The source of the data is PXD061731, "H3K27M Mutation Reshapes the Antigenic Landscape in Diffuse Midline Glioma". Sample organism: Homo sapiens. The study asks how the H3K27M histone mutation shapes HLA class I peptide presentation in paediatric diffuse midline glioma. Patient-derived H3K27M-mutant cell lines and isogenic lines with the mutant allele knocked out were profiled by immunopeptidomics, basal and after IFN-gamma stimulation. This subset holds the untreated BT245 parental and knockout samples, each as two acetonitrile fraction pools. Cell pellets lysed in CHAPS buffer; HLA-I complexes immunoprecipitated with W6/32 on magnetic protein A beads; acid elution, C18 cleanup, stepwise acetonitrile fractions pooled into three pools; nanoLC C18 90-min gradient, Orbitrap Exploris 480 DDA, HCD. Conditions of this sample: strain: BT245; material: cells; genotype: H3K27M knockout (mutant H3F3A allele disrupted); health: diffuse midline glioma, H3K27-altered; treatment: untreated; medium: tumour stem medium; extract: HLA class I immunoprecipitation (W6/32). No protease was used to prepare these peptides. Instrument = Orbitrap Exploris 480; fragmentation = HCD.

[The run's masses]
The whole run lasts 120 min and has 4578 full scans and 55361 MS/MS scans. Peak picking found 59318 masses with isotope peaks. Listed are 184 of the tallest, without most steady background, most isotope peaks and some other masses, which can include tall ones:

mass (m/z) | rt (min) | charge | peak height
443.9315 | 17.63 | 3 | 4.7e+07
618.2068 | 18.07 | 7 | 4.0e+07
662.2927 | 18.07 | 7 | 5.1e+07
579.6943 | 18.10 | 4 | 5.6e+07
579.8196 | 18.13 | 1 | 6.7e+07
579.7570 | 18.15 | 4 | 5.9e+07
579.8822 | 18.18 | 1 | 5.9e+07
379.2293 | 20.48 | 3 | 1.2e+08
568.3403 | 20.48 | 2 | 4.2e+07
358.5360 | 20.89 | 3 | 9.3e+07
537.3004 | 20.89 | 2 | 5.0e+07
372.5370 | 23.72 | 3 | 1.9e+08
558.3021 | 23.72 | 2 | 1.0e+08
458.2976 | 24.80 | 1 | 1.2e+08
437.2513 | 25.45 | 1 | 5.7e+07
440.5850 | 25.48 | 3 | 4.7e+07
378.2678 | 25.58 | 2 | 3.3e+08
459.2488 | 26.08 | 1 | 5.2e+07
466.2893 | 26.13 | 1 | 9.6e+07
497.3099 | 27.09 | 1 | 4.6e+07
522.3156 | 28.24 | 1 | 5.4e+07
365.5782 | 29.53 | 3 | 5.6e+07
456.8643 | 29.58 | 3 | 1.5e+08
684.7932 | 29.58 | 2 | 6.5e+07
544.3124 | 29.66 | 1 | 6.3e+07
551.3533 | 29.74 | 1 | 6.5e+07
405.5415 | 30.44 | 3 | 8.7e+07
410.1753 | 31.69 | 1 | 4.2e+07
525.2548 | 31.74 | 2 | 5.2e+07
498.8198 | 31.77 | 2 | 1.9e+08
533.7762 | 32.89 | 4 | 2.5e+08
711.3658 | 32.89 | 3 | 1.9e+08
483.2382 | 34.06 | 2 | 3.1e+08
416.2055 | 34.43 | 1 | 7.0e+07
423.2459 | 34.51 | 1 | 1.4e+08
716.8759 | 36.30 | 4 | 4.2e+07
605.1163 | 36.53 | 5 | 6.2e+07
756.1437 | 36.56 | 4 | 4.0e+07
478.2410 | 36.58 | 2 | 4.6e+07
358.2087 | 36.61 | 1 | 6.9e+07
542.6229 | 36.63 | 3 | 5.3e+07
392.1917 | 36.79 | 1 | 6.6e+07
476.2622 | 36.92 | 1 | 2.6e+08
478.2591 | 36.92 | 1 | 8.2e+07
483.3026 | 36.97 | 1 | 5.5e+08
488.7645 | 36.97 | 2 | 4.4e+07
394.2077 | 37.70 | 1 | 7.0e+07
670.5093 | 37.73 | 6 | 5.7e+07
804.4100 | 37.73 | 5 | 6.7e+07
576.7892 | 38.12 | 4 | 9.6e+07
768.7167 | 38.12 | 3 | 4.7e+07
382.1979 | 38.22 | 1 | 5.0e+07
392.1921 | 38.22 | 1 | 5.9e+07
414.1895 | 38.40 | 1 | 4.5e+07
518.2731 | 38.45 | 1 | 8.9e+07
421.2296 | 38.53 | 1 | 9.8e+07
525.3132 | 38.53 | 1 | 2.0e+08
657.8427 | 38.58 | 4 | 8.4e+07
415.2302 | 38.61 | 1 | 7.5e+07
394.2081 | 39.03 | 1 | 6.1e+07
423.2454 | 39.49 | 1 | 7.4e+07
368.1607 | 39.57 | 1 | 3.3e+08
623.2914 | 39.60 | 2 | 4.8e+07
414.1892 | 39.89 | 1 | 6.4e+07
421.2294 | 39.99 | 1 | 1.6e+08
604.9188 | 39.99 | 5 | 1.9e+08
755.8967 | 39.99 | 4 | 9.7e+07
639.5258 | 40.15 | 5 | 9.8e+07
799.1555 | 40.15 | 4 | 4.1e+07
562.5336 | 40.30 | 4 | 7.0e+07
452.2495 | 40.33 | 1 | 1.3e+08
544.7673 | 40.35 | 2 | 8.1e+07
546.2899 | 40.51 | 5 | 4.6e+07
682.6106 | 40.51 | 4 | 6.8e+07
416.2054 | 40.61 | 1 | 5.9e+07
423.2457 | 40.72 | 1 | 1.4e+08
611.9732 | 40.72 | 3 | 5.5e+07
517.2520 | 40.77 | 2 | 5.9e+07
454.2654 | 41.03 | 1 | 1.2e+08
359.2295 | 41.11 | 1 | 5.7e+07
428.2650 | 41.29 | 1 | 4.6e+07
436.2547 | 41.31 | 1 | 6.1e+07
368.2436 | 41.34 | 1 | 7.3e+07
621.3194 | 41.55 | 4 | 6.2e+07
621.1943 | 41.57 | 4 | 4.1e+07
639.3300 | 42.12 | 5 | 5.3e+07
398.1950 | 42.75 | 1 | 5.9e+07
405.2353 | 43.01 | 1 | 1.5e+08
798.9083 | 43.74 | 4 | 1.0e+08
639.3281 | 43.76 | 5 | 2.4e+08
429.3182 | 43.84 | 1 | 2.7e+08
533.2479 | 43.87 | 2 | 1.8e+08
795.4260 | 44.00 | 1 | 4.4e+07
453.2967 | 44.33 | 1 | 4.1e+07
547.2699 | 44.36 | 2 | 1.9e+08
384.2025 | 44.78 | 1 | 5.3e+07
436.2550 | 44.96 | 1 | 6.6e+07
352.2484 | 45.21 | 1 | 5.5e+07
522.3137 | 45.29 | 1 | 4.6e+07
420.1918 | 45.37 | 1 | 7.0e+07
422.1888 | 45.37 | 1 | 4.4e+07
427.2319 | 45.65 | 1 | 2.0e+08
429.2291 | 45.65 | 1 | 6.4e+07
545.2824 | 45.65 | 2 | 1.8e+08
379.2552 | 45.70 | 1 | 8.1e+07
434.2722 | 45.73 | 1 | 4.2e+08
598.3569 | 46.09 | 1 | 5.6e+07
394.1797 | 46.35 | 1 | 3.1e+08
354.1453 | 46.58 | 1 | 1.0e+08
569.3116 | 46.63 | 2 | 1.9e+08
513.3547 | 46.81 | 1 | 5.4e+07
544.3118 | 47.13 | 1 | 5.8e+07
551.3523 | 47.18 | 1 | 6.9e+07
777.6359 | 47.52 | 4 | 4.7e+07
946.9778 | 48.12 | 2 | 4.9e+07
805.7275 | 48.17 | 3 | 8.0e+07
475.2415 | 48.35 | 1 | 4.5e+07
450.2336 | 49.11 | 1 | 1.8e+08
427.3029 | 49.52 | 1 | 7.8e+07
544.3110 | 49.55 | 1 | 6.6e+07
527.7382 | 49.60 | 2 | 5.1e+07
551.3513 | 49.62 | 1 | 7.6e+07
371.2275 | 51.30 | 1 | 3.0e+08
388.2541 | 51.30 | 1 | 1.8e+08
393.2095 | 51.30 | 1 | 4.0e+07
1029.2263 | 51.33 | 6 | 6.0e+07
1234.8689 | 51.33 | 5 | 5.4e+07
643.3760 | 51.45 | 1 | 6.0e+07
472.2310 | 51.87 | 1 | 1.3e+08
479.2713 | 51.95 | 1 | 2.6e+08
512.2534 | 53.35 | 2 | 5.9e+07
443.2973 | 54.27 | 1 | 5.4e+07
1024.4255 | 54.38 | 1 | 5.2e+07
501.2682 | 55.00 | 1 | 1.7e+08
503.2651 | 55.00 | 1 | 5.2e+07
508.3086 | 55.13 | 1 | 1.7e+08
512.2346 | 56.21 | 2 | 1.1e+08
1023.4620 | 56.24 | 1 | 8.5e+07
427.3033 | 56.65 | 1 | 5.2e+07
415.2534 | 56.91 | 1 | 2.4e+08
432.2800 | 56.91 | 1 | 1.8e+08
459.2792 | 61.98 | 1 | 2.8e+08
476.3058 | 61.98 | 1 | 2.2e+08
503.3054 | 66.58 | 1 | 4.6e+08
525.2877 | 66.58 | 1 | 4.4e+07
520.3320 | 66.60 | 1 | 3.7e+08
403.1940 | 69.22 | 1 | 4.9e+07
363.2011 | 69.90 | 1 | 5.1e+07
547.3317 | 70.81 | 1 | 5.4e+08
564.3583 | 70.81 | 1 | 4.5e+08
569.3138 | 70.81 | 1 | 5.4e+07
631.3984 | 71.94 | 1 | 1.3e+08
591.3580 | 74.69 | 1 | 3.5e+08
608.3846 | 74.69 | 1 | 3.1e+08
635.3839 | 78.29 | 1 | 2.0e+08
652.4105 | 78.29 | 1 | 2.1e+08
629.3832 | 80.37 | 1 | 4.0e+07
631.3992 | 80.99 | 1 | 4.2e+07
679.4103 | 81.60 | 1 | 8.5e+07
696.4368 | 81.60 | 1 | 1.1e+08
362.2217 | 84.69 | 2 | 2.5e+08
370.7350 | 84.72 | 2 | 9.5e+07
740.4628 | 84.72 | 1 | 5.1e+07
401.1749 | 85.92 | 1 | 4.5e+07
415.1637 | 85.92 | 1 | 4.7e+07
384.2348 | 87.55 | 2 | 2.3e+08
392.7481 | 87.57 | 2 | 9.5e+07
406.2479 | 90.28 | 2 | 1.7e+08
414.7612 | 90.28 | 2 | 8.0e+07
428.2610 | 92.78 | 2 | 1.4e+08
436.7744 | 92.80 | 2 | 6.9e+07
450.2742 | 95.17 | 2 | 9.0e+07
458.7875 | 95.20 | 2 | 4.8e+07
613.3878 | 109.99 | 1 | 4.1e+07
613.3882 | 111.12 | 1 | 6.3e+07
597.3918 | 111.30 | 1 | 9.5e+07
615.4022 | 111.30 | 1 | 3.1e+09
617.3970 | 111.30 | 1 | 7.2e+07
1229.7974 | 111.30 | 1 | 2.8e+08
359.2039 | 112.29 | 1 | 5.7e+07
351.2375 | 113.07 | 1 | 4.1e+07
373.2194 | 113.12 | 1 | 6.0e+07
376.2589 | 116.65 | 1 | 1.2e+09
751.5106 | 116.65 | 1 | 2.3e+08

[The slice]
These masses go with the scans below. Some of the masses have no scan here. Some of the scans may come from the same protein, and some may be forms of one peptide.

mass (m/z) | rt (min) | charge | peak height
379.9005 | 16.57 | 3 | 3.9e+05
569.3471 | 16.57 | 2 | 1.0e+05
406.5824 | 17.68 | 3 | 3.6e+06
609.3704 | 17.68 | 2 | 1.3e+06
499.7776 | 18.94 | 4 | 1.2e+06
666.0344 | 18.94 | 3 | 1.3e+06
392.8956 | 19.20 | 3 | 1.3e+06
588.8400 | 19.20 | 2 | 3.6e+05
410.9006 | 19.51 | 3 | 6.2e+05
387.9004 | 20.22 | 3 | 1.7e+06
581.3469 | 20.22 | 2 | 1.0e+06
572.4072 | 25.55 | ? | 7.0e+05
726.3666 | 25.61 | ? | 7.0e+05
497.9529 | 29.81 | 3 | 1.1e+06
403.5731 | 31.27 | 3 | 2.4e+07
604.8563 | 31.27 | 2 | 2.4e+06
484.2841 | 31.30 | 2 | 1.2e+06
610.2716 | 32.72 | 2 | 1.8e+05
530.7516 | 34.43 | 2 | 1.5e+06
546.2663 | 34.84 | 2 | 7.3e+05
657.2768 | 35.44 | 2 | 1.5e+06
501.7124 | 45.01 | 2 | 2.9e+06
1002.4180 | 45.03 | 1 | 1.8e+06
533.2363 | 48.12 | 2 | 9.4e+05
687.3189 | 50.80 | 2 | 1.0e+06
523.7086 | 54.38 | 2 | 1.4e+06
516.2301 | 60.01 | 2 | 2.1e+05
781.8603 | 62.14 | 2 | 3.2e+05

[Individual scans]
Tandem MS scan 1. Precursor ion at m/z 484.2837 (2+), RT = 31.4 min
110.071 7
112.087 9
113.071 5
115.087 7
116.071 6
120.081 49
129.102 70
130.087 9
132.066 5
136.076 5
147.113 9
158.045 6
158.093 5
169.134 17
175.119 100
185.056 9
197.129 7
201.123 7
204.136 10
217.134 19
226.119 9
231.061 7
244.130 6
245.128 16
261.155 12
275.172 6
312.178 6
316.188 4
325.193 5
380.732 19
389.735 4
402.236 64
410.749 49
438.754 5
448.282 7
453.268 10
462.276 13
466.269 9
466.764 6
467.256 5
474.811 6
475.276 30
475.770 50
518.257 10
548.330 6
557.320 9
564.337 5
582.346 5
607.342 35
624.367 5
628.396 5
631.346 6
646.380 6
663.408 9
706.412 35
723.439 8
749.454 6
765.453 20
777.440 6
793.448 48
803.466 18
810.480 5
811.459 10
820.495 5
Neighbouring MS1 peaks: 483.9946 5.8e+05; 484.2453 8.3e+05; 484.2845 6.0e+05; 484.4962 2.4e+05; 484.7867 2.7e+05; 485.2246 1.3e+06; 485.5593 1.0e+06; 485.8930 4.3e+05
Peak labels: 175.12 is y1, 312.18 is y2, 624.37 is y5, 723.44 is y6, 820.50 is y7, 410.75 is y7++, 245.13 is b2, 557.32 is b5, 793.45 is b7, 158.09 is y1-NH3, 607.34 is y5-NH3, 706.41 is y6-NH3, 803.47 is y7-NH3, 402.24 is y7-NH3++, 217.13 is a2, 765.45 is a7, 475.28 is prec-H2O++, 475.77 is prec-NH3++, 169.13 is internal PV-CO, 197.13 is internal PV, 646.38 is internal PVGRVH, 110.07 is immonium H, 112.09 is immonium R-NH3, 120.08 is immonium F
Ranking:
  FPVGRVHR, probability 0.99
Source protein: Histone H2A type 1-B/E (H2AC4, P04908) (or a close relative)

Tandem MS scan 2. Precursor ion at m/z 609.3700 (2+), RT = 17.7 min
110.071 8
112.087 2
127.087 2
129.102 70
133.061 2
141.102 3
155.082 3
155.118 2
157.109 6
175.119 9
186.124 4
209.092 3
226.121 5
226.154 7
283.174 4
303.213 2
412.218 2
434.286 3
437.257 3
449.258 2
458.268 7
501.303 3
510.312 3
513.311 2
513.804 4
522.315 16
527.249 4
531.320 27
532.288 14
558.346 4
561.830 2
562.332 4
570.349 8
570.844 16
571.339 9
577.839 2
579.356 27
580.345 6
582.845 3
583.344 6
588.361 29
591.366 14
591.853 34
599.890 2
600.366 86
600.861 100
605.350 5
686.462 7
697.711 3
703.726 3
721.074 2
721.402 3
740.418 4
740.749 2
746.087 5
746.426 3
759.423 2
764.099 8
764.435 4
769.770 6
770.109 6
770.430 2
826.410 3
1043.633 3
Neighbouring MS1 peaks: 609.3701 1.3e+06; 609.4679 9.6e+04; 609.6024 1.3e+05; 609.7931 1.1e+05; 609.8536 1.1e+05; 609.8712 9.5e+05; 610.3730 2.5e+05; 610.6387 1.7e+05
Peak labels: 175.12 is y1, 303.21 is y2, 531.32 is y8++, 532.29 is b4, 759.42 is b6, 458.27 is b7++, 1043.63 is b8, 522.32 is b8++, 157.11 is y1-H2O, 449.26 is b7-H2O++, 513.31 is b8-H2O++, 513.80 is b8-NH3++, 600.37 is prec-H2O++, 600.86 is prec-NH3++, 112.09 is immonium R-NH3
Ranking:
  RFLDARRKR, probability 0.95
Source protein: Pre-B-cell leukemia transcription factor 3 (PBX3, P40426) (or a close relative)

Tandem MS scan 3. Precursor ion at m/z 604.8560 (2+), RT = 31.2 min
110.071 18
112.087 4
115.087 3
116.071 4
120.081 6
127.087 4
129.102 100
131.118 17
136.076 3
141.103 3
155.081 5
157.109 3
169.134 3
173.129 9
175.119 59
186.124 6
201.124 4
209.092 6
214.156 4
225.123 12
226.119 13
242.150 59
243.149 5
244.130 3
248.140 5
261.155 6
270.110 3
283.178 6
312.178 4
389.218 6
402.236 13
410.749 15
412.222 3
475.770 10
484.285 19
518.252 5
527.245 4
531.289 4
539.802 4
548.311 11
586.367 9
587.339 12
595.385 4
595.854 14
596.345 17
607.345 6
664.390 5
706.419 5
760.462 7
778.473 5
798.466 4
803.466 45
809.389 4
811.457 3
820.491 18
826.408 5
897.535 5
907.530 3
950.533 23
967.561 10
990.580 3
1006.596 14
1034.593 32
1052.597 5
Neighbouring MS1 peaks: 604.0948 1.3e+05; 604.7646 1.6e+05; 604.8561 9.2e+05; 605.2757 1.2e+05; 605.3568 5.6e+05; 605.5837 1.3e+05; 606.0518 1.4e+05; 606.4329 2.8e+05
Compared with scan 1, this peptide measures about 241.14 Da heavier. The peaks in common include that scan's y1, y2, y7 and y7++. Shifted by that mass: scan 1's b5 to 798.47 (b7 here), b7 to 1034.59 (b9 here).
Peak labels: 175.12 is y1, 312.18 is y2, 820.49 is y7, 410.75 is y7++, 967.56 is y8, 484.29 is y8++, 548.31 is y9++, 242.15 is b2, 389.22 is b3, 798.47 is b7, 897.54 is b8, 1034.59 is b9, 157.11 is y1-H2O, 607.35 is y5-NH3, 706.42 is y6-NH3, 803.47 is y7-NH3, 402.24 is y7-NH3++, 950.53 is y8-NH3, 475.77 is y8-NH3++, 539.80 is y9-NH3++, 225.12 is b2-NH3, 214.16 is a2, 1006.60 is a9, 595.85 is prec-H2O++, 596.35 is prec-NH3++, 110.07 is immonium H, 112.09 is immonium R-NH3, 120.08 is immonium F
Ranking:
  LQFPVGRVHR, probability 0.99
Source protein: Histone H2A type 1-B/E (H2AC4, P04908) (or a close relative)

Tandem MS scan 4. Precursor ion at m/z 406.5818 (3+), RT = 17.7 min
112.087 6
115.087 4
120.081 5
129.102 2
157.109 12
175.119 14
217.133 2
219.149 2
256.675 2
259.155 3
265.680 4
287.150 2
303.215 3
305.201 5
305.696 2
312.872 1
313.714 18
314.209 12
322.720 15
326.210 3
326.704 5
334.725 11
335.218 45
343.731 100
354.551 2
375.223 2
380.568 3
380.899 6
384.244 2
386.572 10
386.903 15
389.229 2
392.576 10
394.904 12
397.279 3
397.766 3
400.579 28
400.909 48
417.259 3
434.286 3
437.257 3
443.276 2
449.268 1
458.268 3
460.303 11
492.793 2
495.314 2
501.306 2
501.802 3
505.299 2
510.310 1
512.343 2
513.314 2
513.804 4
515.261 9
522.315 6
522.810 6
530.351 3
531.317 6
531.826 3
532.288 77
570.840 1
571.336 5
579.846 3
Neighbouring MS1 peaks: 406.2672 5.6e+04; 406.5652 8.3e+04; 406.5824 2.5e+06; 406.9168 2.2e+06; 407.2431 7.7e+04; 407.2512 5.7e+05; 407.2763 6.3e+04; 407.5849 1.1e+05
The same neutral mass as scan 2, at another charge and at about the same time. Recurring here: scan 2's b4, b7++, b8++, y1, y2 and y8++.
Peak labels: 175.12 is y1, 303.22 is y2, 343.73 is y5++, 531.32 is y8++, 354.55 is y8+++, 417.26 is b3, 532.29 is b4, 458.27 is b7++, 522.32 is b8++, 157.11 is y1-H2O, 335.22 is y5-NH3++, 522.81 is y8-NH3++, 287.15 is b2-NH3, 515.26 is b4-NH3, 513.31 is b8-H2O++, 513.80 is b8-NH3++, 400.58 is prec-H2O+++, 400.91 is prec-NH3+++, 384.24 is internal ARR, 512.34 is internal ARRK, 112.09 is immonium R-NH3, 120.08 is immonium F
Ranking:
  RFLDARRKR, probability 0.98
Source protein: Pre-B-cell leukemia transcription factor 3 (PBX3, P40426) (or a close relative)

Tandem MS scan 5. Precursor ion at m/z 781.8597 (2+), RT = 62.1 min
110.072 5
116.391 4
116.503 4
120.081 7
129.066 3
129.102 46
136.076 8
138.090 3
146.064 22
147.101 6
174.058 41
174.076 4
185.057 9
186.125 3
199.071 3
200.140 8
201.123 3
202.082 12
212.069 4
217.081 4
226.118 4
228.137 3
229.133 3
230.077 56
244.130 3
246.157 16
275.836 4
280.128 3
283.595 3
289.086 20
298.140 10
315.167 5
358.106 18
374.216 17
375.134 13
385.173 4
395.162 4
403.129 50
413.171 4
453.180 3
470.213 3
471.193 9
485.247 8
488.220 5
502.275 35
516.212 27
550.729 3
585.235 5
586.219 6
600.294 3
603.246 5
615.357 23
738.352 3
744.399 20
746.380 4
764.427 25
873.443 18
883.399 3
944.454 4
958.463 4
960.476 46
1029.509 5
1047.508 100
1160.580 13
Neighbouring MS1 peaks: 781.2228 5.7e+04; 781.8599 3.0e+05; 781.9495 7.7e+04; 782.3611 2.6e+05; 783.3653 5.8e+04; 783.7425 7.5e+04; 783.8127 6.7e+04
Peak labels: 246.16 is y2, 374.22 is y3, 502.28 is y4, 615.36 is y5, 744.40 is y6, 873.44 is y7, 960.48 is y8, 1047.51 is y9, 174.06 is b1, 289.09 is b2, 403.13 is b3, 516.21 is b4, 603.25 is b5, 229.13 is y2-NH3, 485.25 is y4-NH3, 585.24 is b5-H2O, 586.22 is b5-NH3, 146.06 is a1, 375.13 is a3, 488.22 is a4, 199.07 is internal SE-H2O, 200.14 is internal NL-CO, 201.12 is internal LS, 202.08 is internal DN-CO, 217.08 is internal SE, 228.14 is internal NL, 230.08 is internal DN, 315.17 is internal NLS
Ranking:
  (+42.01)-MDNLSSEEIQQRA, probability 0.99
Source protein: Synaptosomal-associated protein 23 (SNAP23, O00161)

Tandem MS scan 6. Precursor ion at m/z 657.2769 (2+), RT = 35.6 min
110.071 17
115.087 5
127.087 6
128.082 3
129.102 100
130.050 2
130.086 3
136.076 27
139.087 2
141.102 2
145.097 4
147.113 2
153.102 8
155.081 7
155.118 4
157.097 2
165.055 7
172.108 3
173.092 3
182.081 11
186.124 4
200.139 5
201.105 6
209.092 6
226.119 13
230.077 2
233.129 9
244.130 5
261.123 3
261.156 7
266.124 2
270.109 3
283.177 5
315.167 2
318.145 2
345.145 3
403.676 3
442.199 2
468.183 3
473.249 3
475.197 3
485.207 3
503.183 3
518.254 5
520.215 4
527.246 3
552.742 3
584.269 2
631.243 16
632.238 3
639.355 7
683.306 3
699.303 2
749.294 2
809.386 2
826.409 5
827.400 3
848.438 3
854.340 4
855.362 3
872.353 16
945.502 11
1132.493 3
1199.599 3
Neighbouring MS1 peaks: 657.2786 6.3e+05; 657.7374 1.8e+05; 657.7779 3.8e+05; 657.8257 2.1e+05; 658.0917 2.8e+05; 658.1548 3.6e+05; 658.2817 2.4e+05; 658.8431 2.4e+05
Peak labels: 182.08 is y1, 345.15 is y2, 442.20 is y3, 683.31 is y6, 503.18 is b4, 631.24 is b5, 872.35 is b8, 485.21 is b9++, 854.34 is b8-H2O, 475.20 is a4, 318.15 is internal GPY, 468.18 is internal SDHQ, 110.07 is immonium H, 136.08 is immonium Y
Ranking:
  YSDHQPSGPYY, probability 0.99
Source protein: Transcription factor SOX-10 (SOX10, P56693)

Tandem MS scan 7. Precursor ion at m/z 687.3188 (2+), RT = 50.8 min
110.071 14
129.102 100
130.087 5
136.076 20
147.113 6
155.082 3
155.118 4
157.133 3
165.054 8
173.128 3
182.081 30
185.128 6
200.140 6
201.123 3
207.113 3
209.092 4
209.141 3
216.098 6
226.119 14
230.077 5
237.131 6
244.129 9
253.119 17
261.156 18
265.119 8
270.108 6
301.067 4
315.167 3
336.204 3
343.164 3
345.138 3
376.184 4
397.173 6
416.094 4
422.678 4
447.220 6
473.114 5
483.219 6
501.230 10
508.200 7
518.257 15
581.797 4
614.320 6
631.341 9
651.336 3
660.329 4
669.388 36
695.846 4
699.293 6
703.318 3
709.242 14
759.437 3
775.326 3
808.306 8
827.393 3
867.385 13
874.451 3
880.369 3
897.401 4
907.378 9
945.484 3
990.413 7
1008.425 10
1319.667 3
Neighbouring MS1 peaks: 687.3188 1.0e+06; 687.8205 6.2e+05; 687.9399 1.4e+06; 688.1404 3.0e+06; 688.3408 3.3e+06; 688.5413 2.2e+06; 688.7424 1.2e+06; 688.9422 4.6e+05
Peak labels: 182.08 is y1, 253.12 is y2, 265.12 is b2, 508.20 is b4, 880.37 is b8, 1008.43 is b9, 775.33 is b7-H2O, 990.41 is b9-H2O, 136.08 is immonium Y
Ranking:
  YTDQPSTSQIAY, probability 0.99
Source protein: Transcription factor SOX-10 (SOX10, P56693)

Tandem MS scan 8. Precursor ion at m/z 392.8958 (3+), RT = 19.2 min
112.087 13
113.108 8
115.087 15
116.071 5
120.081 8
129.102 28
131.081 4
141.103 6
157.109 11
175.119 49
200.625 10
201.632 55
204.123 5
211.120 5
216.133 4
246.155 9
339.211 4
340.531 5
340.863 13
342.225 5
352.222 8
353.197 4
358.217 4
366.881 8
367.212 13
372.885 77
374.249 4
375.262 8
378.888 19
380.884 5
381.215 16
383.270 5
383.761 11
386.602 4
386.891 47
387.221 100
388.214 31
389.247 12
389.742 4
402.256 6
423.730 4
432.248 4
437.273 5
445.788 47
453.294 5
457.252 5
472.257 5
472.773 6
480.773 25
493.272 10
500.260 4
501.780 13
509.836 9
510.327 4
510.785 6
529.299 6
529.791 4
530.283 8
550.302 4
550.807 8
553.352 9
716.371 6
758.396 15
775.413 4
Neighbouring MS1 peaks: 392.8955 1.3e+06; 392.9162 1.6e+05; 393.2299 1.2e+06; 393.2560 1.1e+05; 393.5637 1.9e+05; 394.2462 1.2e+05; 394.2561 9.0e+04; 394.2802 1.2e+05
Peak labels: 175.12 is y1, 402.26 is y3, 201.63 is y3++, 510.79 is y8++, 340.86 is y8+++, 200.63 is b3++, 775.41 is b6, 388.21 is b6++, 423.73 is b7++, 501.78 is b8++, 157.11 is y1-H2O, 500.26 is y4-NH3, 529.30 is b4-H2O, 530.28 is b4-NH3, 758.40 is b6-NH3, 493.27 is b8-NH3++, 386.89 is prec-H2O+++, 387.22 is prec-NH3+++, 112.09 is immonium R-NH3, 120.08 is immonium F
Ranking:
  RSRFLDARR, probability 0.99
Source protein: Pre-B-cell leukemia transcription factor 3 (PBX3, P40426) (or a close relative)

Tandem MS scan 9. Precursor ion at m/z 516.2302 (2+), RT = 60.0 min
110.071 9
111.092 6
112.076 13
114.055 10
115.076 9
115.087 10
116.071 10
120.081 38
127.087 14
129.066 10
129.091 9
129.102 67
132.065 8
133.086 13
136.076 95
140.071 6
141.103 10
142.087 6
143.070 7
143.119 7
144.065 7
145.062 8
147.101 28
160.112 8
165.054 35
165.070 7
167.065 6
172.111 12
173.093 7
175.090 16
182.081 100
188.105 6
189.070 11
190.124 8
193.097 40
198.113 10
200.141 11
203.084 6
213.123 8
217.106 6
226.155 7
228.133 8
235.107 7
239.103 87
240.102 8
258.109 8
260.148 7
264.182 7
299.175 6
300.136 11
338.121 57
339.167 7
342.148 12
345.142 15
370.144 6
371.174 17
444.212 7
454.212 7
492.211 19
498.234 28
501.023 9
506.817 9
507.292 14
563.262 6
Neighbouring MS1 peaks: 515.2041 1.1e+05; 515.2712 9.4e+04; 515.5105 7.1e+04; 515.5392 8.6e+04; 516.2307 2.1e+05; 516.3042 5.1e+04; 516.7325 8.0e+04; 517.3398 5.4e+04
Peak labels: 182.08 is y1, 239.10 is y2, 370.14 is y3, 235.11 is b2, 492.21 is b4, 345.14 is internal SEQ, 444.21 is internal SEQV, 120.08 is immonium F, 136.08 is immonium Y
Ranking:
  FSEQVAMGY, probability 0.80
  other, probability 0.20
Source protein: Protein RCC2 (RCC2, Q9P258), if the peptide is right

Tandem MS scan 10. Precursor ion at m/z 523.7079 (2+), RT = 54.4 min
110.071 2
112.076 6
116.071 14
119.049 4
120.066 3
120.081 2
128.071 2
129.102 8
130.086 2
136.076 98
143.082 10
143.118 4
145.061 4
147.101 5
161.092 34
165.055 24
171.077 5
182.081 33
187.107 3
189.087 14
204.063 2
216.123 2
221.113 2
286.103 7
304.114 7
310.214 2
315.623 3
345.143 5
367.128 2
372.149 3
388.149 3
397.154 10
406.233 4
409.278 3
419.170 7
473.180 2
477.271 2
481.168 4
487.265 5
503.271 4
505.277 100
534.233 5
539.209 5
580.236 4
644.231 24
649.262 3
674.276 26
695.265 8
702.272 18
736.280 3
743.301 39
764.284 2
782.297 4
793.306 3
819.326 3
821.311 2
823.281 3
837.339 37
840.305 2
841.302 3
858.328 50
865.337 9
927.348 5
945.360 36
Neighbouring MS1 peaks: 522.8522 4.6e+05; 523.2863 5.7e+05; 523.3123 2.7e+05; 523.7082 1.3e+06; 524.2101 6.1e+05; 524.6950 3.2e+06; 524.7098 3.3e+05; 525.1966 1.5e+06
Peak labels: no ion series assigned
Ranking: no peptide assigned

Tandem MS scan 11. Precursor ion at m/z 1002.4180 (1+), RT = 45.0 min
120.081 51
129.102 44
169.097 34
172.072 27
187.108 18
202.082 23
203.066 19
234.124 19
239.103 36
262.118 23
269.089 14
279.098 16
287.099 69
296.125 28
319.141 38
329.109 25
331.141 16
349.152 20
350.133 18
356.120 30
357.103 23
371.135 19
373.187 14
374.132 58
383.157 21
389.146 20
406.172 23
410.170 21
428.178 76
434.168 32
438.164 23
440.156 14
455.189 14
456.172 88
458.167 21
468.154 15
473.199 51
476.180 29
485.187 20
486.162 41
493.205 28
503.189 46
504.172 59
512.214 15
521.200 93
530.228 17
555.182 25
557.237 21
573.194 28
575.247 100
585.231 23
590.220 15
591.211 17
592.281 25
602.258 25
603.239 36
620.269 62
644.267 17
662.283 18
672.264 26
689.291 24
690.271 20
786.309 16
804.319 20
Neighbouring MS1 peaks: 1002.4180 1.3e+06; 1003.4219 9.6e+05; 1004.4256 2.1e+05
Peak labels: 296.13 is y2, 383.16 is y3, 530.23 is y4, 644.27 is y5, 187.11 is b2, 473.20 is b5, 620.27 is b6, 512.21 is y4-H2O, 455.19 is b5-H2O, 456.17 is b5-NH3, 602.26 is b6-H2O, 603.24 is b6-NH3, 689.29 is b7-H2O, 690.27 is b7-NH3, 804.32 is b8-NH3, 287.10 is internal DGN, 319.14 is internal GNF, 331.14 is internal NFS-H2O, 349.15 is internal NFS, 374.13 is internal SDGN, 406.17 is internal GNFS, 434.17 is internal DGNF, 120.08 is immonium F
Ranking:
  VSDGNFSNY, probability 0.99
Source protein: Terminal nucleotidyltransferase 5C (TENT5C, Q5VWP2)

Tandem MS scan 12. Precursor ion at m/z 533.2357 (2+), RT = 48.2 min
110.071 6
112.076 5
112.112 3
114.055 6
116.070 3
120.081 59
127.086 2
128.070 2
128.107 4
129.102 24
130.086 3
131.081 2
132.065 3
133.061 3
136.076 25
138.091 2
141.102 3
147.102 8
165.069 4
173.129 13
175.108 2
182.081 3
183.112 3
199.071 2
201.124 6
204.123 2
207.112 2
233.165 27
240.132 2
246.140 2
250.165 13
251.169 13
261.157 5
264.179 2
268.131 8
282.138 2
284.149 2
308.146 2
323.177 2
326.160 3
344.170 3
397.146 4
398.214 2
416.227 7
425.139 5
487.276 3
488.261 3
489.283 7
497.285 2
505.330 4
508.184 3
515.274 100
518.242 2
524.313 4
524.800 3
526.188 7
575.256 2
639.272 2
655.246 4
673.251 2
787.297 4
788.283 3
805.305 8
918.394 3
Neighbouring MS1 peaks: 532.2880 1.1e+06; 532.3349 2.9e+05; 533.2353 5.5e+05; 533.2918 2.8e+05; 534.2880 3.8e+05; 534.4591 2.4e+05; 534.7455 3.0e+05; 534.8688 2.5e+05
Peak labels: 133.06 is y1, 518.24 is y4, 575.26 is y5, 805.31 is y7, 918.39 is y8, 261.16 is b2, 673.25 is y6-NH3, 787.30 is y7-H2O, 788.28 is y7-NH3, 233.17 is a2, 425.14 is internal DDGH, 110.07 is immonium H, 120.08 is immonium F
Ranking:
  FLDDGHTFN, probability 0.99
Source protein: Neutral alpha-glucosidase AB (GANAB, Q14697)

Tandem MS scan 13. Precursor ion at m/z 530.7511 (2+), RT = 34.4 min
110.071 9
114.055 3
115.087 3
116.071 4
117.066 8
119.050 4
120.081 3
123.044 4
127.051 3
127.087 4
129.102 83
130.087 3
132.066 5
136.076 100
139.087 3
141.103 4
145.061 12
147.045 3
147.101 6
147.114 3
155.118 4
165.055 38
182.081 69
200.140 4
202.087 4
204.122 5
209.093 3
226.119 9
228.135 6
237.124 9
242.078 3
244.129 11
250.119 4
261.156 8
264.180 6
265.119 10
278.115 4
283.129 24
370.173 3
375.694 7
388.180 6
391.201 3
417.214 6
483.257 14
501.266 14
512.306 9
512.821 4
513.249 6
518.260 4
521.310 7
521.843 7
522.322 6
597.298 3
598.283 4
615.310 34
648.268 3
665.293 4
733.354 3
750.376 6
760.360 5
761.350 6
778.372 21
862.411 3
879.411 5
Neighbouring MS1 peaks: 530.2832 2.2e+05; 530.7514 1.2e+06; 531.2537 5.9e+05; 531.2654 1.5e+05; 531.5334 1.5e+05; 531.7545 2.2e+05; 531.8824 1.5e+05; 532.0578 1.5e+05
Peak labels: no ion series assigned
Ranking: not identified

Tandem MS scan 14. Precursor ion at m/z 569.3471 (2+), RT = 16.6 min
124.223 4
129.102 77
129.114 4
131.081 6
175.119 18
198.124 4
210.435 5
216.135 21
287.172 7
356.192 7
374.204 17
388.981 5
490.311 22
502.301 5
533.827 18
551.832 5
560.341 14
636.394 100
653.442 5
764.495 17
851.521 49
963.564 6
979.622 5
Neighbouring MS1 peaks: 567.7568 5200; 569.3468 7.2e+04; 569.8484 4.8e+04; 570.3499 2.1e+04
Peak labels: 175.12 is y1, 636.39 is y5, 764.50 is y6, 851.52 is y7, 979.62 is y8, 490.31 is y8++, 533.83 is y9++, 287.17 is b3, 374.20 is b4, 502.30 is b5, 963.56 is b9, 356.19 is b4-H2O, 131.08 is a2, 560.34 is prec-H2O++, 198.12 is internal SK-H2O, 216.14 is internal SK, 129.11 is immonium R
Ranking:
  ASKSKPHVKR, probability 0.99
Source protein: Transcription factor SOX-10 (SOX10, P56693)

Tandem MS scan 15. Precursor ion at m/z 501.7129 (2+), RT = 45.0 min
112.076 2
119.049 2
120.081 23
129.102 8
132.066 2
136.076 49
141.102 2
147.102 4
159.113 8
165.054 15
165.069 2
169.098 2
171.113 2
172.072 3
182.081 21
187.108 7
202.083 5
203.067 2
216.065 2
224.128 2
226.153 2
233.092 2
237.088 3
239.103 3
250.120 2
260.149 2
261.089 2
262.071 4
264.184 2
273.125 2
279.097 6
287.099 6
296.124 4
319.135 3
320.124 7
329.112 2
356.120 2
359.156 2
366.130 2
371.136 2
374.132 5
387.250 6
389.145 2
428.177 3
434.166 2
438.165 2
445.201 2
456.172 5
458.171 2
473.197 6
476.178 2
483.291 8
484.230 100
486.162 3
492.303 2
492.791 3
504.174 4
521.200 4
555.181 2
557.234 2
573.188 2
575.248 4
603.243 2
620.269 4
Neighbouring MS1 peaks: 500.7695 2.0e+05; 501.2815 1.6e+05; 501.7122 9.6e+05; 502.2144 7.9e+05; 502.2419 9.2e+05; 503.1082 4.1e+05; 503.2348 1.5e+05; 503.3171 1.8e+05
Same neutral mass as scan 11, in a different charge state and at about the same time. Recurring here: that scan's b2, b5, b6 and y2.
Peak labels: 182.08 is y1, 296.12 is y2, 187.11 is b2, 359.16 is b4, 473.20 is b5, 620.27 is b6, 279.10 is y2-NH3, 366.13 is y3-NH3, 169.10 is b2-H2O, 456.17 is b5-NH3, 603.24 is b6-NH3, 159.11 is a2, 287.10 is internal DGN, 374.13 is internal SDGN, 434.17 is internal DGNF, 120.08 is immonium F, 136.08 is immonium Y
Ranking:
  VSDGNFSNY, probability 0.99
Source protein: Terminal nucleotidyltransferase 5C (TENT5C, Q5VWP2)

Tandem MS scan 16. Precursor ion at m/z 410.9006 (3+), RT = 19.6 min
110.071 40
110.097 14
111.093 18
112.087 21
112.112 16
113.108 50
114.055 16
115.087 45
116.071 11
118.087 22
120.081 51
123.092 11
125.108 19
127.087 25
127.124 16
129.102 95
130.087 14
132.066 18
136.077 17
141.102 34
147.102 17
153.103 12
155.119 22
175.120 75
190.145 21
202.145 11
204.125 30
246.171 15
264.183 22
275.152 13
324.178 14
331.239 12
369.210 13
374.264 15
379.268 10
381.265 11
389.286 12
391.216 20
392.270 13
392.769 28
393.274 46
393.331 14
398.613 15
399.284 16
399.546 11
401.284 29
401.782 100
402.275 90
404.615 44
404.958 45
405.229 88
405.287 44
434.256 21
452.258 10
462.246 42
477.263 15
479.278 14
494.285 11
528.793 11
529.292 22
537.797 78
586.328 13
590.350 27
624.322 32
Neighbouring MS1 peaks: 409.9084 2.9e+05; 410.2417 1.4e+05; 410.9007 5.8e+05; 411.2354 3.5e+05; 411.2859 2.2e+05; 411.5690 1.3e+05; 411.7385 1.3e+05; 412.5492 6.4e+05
Peak labels: 175.12 is y1, 494.29 is y3, 537.80 is y8++, 391.22 is b3, 462.25 is b4, 590.35 is b5, 369.21 is b6++, 528.79 is b8++, 477.26 is y3-NH3, 624.32 is y4-NH3, 529.29 is y8-NH3++, 434.26 is a4, 405.23 is prec-NH3+++, 112.09 is immonium R-NH3, 120.08 is immonium F, 136.08 is immonium Y
Ranking:
  RYAAKFYRR, probability 0.99
Source protein: Antiviral innate immune response effector IFIT1 (IFIT1, P09914) (or a close relative)

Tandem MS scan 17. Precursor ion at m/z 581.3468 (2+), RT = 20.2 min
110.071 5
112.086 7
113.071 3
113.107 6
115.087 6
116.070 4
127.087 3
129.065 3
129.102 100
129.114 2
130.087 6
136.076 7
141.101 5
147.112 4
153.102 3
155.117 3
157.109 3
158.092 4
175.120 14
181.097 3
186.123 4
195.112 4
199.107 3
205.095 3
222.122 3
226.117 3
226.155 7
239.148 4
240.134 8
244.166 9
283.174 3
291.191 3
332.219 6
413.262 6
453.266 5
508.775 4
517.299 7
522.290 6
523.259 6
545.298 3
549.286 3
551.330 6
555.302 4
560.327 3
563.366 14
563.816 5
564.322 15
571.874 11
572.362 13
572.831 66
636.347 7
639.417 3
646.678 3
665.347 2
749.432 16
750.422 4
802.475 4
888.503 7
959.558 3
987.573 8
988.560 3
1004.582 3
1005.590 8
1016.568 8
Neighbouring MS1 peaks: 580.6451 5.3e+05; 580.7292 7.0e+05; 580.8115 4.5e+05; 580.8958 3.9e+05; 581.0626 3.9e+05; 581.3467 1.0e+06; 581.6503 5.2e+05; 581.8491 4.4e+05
Peak labels: 175.12 is y1, 523.26 is y4, 636.35 is y5, 749.43 is y6, 453.27 is y7++, 517.30 is y8++, 413.26 is b3, 987.57 is b8, 157.11 is y1-H2O, 158.09 is y1-NH3, 888.50 is y7-NH3, 1016.57 is y8-NH3, 239.15 is b2-H2O, 240.13 is b2-NH3, 572.83 is prec-NH3++, 112.09 is immonium R-NH3, 129.11 is immonium R, 136.08 is immonium Y
Ranking:
  KQRLIYQGR, probability 0.99
Source protein: Large proline-rich protein BAG6 (BAG6, P46379)

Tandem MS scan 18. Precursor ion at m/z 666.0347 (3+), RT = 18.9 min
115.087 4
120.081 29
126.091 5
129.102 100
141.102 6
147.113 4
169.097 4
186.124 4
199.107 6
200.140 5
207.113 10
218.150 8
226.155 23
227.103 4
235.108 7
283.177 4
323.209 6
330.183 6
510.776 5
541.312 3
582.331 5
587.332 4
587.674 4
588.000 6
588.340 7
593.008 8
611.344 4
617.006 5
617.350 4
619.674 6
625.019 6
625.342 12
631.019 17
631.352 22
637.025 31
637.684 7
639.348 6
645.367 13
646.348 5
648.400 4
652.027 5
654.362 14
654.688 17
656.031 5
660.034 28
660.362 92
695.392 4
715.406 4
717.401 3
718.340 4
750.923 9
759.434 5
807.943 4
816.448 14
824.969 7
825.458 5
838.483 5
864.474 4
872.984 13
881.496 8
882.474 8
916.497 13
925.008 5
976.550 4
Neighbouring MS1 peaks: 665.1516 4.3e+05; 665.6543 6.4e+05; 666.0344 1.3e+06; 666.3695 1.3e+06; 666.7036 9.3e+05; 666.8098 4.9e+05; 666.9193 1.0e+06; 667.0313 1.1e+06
Peak labels: 976.55 is y8, 759.43 is y13++, 881.50 is y15++, 588.00 is y15+++, 925.01 is y16++, 235.11 is b2, 510.78 is b9++, 639.35 is b11++, 717.40 is b12++, 824.97 is b14++, 715.41 is y12-NH3++, 750.92 is y13-NH3++, 872.98 is y15-NH3++, 916.50 is y16-NH3++, 330.18 is b3-H2O, 816.45 is b14-NH3++, 207.11 is a2, 660.03 is prec-H2O+++, 660.36 is prec-NH3+++, 120.08 is immonium F, 588.34 is y15+++ 13C
Ranking:
  FSLMASRARKERKSKNS, probability 0.90
Source protein: Dehydrogenase/reductase SDR family member 7B (DHRS7B, Q6IAN0)

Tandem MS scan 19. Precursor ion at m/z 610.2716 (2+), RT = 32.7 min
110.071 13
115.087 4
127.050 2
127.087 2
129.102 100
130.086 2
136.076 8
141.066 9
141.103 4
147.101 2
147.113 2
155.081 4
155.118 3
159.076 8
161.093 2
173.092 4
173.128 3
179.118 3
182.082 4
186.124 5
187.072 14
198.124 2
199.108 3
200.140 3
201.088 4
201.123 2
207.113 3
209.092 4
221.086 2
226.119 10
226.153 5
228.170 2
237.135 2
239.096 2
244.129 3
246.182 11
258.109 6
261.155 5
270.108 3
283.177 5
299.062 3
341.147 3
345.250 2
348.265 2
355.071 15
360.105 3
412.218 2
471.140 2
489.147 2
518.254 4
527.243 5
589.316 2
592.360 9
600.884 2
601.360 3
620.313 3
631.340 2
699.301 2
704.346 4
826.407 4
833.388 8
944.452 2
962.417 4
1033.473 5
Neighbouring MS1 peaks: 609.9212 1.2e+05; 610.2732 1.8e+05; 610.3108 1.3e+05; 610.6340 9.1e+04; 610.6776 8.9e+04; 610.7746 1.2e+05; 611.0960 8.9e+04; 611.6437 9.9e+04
Peak labels: 246.18 is y2, 345.25 is y3, 589.32 is y5, 704.35 is y6, 833.39 is y7, 1033.47 is y9, 187.07 is b2, 258.11 is b3, 228.17 is y2-H2O, 159.08 is a2
Ranking:
  ADAEEDDEVKV, probability 0.99
Source protein: Cdc42 effector protein 1 (CDC42EP1, Q00587)

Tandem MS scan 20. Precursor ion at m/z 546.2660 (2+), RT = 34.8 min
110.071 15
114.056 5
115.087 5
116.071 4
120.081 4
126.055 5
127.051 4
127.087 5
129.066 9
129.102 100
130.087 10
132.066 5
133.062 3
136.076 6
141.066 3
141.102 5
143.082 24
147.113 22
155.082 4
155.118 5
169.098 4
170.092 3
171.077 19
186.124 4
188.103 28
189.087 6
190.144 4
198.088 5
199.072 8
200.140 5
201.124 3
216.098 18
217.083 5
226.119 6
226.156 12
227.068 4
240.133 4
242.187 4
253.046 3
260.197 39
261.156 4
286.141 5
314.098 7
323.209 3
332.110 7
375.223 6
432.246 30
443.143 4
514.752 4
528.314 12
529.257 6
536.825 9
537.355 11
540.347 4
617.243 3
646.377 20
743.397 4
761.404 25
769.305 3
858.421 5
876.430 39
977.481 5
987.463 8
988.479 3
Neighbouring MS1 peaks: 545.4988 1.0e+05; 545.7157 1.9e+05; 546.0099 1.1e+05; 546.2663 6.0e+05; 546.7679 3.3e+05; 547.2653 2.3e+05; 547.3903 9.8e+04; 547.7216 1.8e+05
Peak labels: 147.11 is y1, 260.20 is y2, 375.22 is y3, 432.25 is y4, 646.38 is y6, 761.40 is y7, 876.43 is y8, 977.48 is y9, 216.10 is b2, 129.10 is y1-H2O, 130.09 is y1-NH3, 242.19 is y2-H2O, 743.40 is y7-H2O, 858.42 is y8-H2O, 198.09 is b2-H2O, 199.07 is b2-NH3, 314.10 is b3-NH3, 188.10 is a2, 189.09 is internal TD-CO, 217.08 is internal TD, 286.14 is internal IGD, 332.11 is internal TDD
Ranking:
  NTDDTIGDLK, probability 0.99
Source protein: Ubiquitin-like protein 5 (UBL5, Q9BZL1)

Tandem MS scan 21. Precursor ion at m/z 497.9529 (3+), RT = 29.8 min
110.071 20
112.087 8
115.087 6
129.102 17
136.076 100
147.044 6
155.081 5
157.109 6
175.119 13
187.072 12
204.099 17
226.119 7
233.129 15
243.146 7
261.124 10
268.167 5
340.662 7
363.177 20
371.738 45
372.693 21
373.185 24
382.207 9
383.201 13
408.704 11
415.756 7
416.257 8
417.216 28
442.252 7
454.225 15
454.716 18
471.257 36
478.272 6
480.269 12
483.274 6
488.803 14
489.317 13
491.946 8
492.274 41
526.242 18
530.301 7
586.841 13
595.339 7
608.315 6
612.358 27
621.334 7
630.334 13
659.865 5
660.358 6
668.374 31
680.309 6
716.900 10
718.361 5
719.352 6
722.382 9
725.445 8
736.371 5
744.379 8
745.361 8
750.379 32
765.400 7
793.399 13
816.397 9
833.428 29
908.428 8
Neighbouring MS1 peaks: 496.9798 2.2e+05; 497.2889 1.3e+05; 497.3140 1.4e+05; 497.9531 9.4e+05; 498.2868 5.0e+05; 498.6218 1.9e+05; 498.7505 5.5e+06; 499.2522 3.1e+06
Peak labels: 175.12 is y1, 371.74 is y6++, 530.30 is y9++, 586.84 is y10++, 668.37 is y11++, 621.33 is b5, 750.38 is b6, 595.34 is b10++, 157.11 is y1-H2O, 442.25 is y3-NH3, 612.36 is y5-NH3, 725.45 is y6-NH3, 478.27 is y8-NH3++, 659.87 is y11-NH3++, 722.38 is a6, 491.95 is prec-H2O+++, 492.27 is prec-NH3+++, 112.09 is immonium R-NH3, 136.08 is immonium Y
Ranking:
  RYISTELGIRQR, probability 0.99
Source protein: Chondroitin sulfate synthase 2 (CHPF, Q8IZ52)
Probably co-isolated: YPQHPGLNA, 2+, precursor 498.75. Ions: 204.10 is y2, 261.12 is b2, 471.26 is y5, 526.24 is b4, 608.32 is y6, 736.37 is y7, 793.40 is b7, 833.43 is y8

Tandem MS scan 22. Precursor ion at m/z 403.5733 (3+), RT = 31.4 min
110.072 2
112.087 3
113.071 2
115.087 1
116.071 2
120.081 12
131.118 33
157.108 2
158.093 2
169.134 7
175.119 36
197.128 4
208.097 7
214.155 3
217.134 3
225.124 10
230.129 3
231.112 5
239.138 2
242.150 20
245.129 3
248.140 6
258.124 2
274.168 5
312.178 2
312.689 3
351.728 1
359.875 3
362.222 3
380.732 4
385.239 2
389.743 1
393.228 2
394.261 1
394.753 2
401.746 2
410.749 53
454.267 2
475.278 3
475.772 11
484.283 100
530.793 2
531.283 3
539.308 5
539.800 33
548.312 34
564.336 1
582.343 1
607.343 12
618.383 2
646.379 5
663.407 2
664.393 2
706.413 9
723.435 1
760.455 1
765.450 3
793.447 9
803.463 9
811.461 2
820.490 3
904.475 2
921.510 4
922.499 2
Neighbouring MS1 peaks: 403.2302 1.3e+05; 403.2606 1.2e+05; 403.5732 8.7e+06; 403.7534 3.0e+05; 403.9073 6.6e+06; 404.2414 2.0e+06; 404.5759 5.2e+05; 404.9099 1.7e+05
The same neutral mass as scan 3, at another charge and at about the same time. The peaks in common include that scan's b2, y1, y2, y7, y7++, y8++ and y9++.
Peak labels: 175.12 is y1, 312.18 is y2, 312.69 is y5++, 723.44 is y6, 362.22 is y6++, 820.49 is y7, 410.75 is y7++, 274.17 is y7+++, 484.28 is y8++, 548.31 is y9++, 242.15 is b2, 157.11 is y1-H2O, 158.09 is y1-NH3, 607.34 is y5-NH3, 706.41 is y6-NH3, 803.46 is y7-NH3, 475.77 is y8-NH3++, 539.80 is y9-NH3++, 225.12 is b2-NH3, 214.16 is a2, 169.13 is internal PV-CO, 197.13 is internal PV, 217.13 is internal FP-CO, 245.13 is internal FP, 646.38 is internal PVGRVH, 110.07 is immonium H, 112.09 is immonium R-NH3, 120.08 is immonium F
Ranking:
  LQFPVGRVHR, probability 0.99
Source protein: Histone H2A type 1-B/E (H2AC4, P04908) (or a close relative)

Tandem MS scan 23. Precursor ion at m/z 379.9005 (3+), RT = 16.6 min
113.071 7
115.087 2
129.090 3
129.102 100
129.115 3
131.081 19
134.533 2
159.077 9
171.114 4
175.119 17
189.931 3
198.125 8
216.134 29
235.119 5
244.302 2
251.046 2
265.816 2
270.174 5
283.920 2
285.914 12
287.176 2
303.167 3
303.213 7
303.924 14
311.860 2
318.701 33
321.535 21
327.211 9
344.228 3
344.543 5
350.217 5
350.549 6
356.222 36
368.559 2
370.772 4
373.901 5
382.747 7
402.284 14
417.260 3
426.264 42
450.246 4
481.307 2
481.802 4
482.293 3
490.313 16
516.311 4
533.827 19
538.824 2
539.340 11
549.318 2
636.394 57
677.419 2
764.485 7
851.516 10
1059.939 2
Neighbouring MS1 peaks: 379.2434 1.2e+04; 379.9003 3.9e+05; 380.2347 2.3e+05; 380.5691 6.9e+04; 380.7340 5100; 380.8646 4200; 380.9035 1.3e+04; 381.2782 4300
The same neutral mass as scan 14, in a different charge state and at about the same time. Shared peaks include scan 14's b3, y1, y5, y6, y7, y8++ and y9++.
Peak labels: 175.12 is y1, 303.21 is y2, 402.28 is y3, 539.34 is y4, 270.17 is y4++, 636.39 is y5, 318.70 is y5++, 764.49 is y6, 382.75 is y6++, 851.52 is y7, 426.26 is y7++, 490.31 is y8++, 327.21 is y8+++, 533.83 is y9++, 356.22 is y9+++, 159.08 is b2, 287.18 is b3, 482.29 is b9++, 417.26 is y7-H2O++, 481.31 is y8-H2O++, 481.80 is y8-NH3++, 131.08 is a2, 373.90 is prec-H2O+++, 198.13 is internal SK-H2O, 216.13 is internal SK, 235.12 is internal PH, 303.17 is internal SKS, 344.23 is internal KSK, 450.25 is internal SKPH, 129.12 is immonium R
Ranking:
  ASKSKPHVKR, probability 0.99
Source protein: Transcription factor SOX-10 (SOX10, P56693)

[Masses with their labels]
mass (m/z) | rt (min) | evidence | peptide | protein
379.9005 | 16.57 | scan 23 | ASKSKPHVKR | SOX10
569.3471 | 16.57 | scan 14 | ASKSKPHVKR | SOX10
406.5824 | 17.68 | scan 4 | RFLDARRKR | PBX3 (or a close relative)
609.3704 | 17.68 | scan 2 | RFLDARRKR | PBX3 (or a close relative)
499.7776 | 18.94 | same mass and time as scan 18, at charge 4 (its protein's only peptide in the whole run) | FSLMASRARKERKSKNS | DHRS7B (rests on one peptide)
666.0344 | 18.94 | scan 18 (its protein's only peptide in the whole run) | FSLMASRARKERKSKNS | DHRS7B (rests on one peptide)
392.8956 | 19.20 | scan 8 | RSRFLDARR | PBX3 (or a close relative)
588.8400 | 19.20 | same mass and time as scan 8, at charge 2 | RSRFLDARR | PBX3 (or a close relative)
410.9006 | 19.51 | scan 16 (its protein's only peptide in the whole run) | RYAAKFYRR | IFIT1 (or a close relative) (rests on one peptide)
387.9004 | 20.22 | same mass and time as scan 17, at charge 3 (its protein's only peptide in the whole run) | KQRLIYQGR | BAG6 (rests on one peptide)
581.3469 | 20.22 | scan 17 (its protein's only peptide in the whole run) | KQRLIYQGR | BAG6 (rests on one peptide)
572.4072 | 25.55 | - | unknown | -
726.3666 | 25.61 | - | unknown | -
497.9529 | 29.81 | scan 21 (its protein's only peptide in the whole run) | RYISTELGIRQR | CHPF (rests on one peptide)
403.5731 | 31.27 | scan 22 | LQFPVGRVHR | H2AC4 (or a close relative)
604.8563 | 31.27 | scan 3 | LQFPVGRVHR | H2AC4 (or a close relative)
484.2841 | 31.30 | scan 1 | FPVGRVHR | H2AC4 (or a close relative)
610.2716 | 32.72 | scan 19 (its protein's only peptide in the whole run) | ADAEEDDEVKV | CDC42EP1 (rests on one peptide)
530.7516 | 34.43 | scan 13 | unknown | -
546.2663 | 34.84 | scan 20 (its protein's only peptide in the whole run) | NTDDTIGDLK | UBL5 (rests on one peptide)
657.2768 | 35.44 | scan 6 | YSDHQPSGPYY | SOX10
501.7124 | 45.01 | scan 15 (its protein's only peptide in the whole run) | VSDGNFSNY | TENT5C (rests on one peptide)
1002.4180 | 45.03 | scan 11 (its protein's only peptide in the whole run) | VSDGNFSNY | TENT5C (rests on one peptide)
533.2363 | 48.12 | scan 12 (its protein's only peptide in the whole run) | FLDDGHTFN | GANAB (rests on one peptide)
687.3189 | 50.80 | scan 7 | YTDQPSTSQIAY | SOX10
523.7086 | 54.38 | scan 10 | unknown | -
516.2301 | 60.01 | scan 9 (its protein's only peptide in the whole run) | FSEQVAMGY (uncertain) | RCC2, if the peptide is right (rests on one peptide)
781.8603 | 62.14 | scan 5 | (+42.01)-MDNLSSEEIQQRA | SNAP23

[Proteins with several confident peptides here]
- Scans 1, 3 and 22: 2 peptides of Histone H2A type 1-B/E (H2AC4, P04908). These scans cover residues 24-33 of its 130 residues. Each could also come from a close relative.
- Scans 2, 4 and 8: 2 peptides of Pre-B-cell leukemia transcription factor 3 (PBX3, P40426). These scans cover residues 229-239 of its 434 residues. Each could also come from a close relative.
- Scans 6, 7, 14 and 23: 3 peptides of Transcription factor SOX-10 (SOX10, P56693). These scans cover residues 97-106, 369-380 and 402-412 of its 466 residues.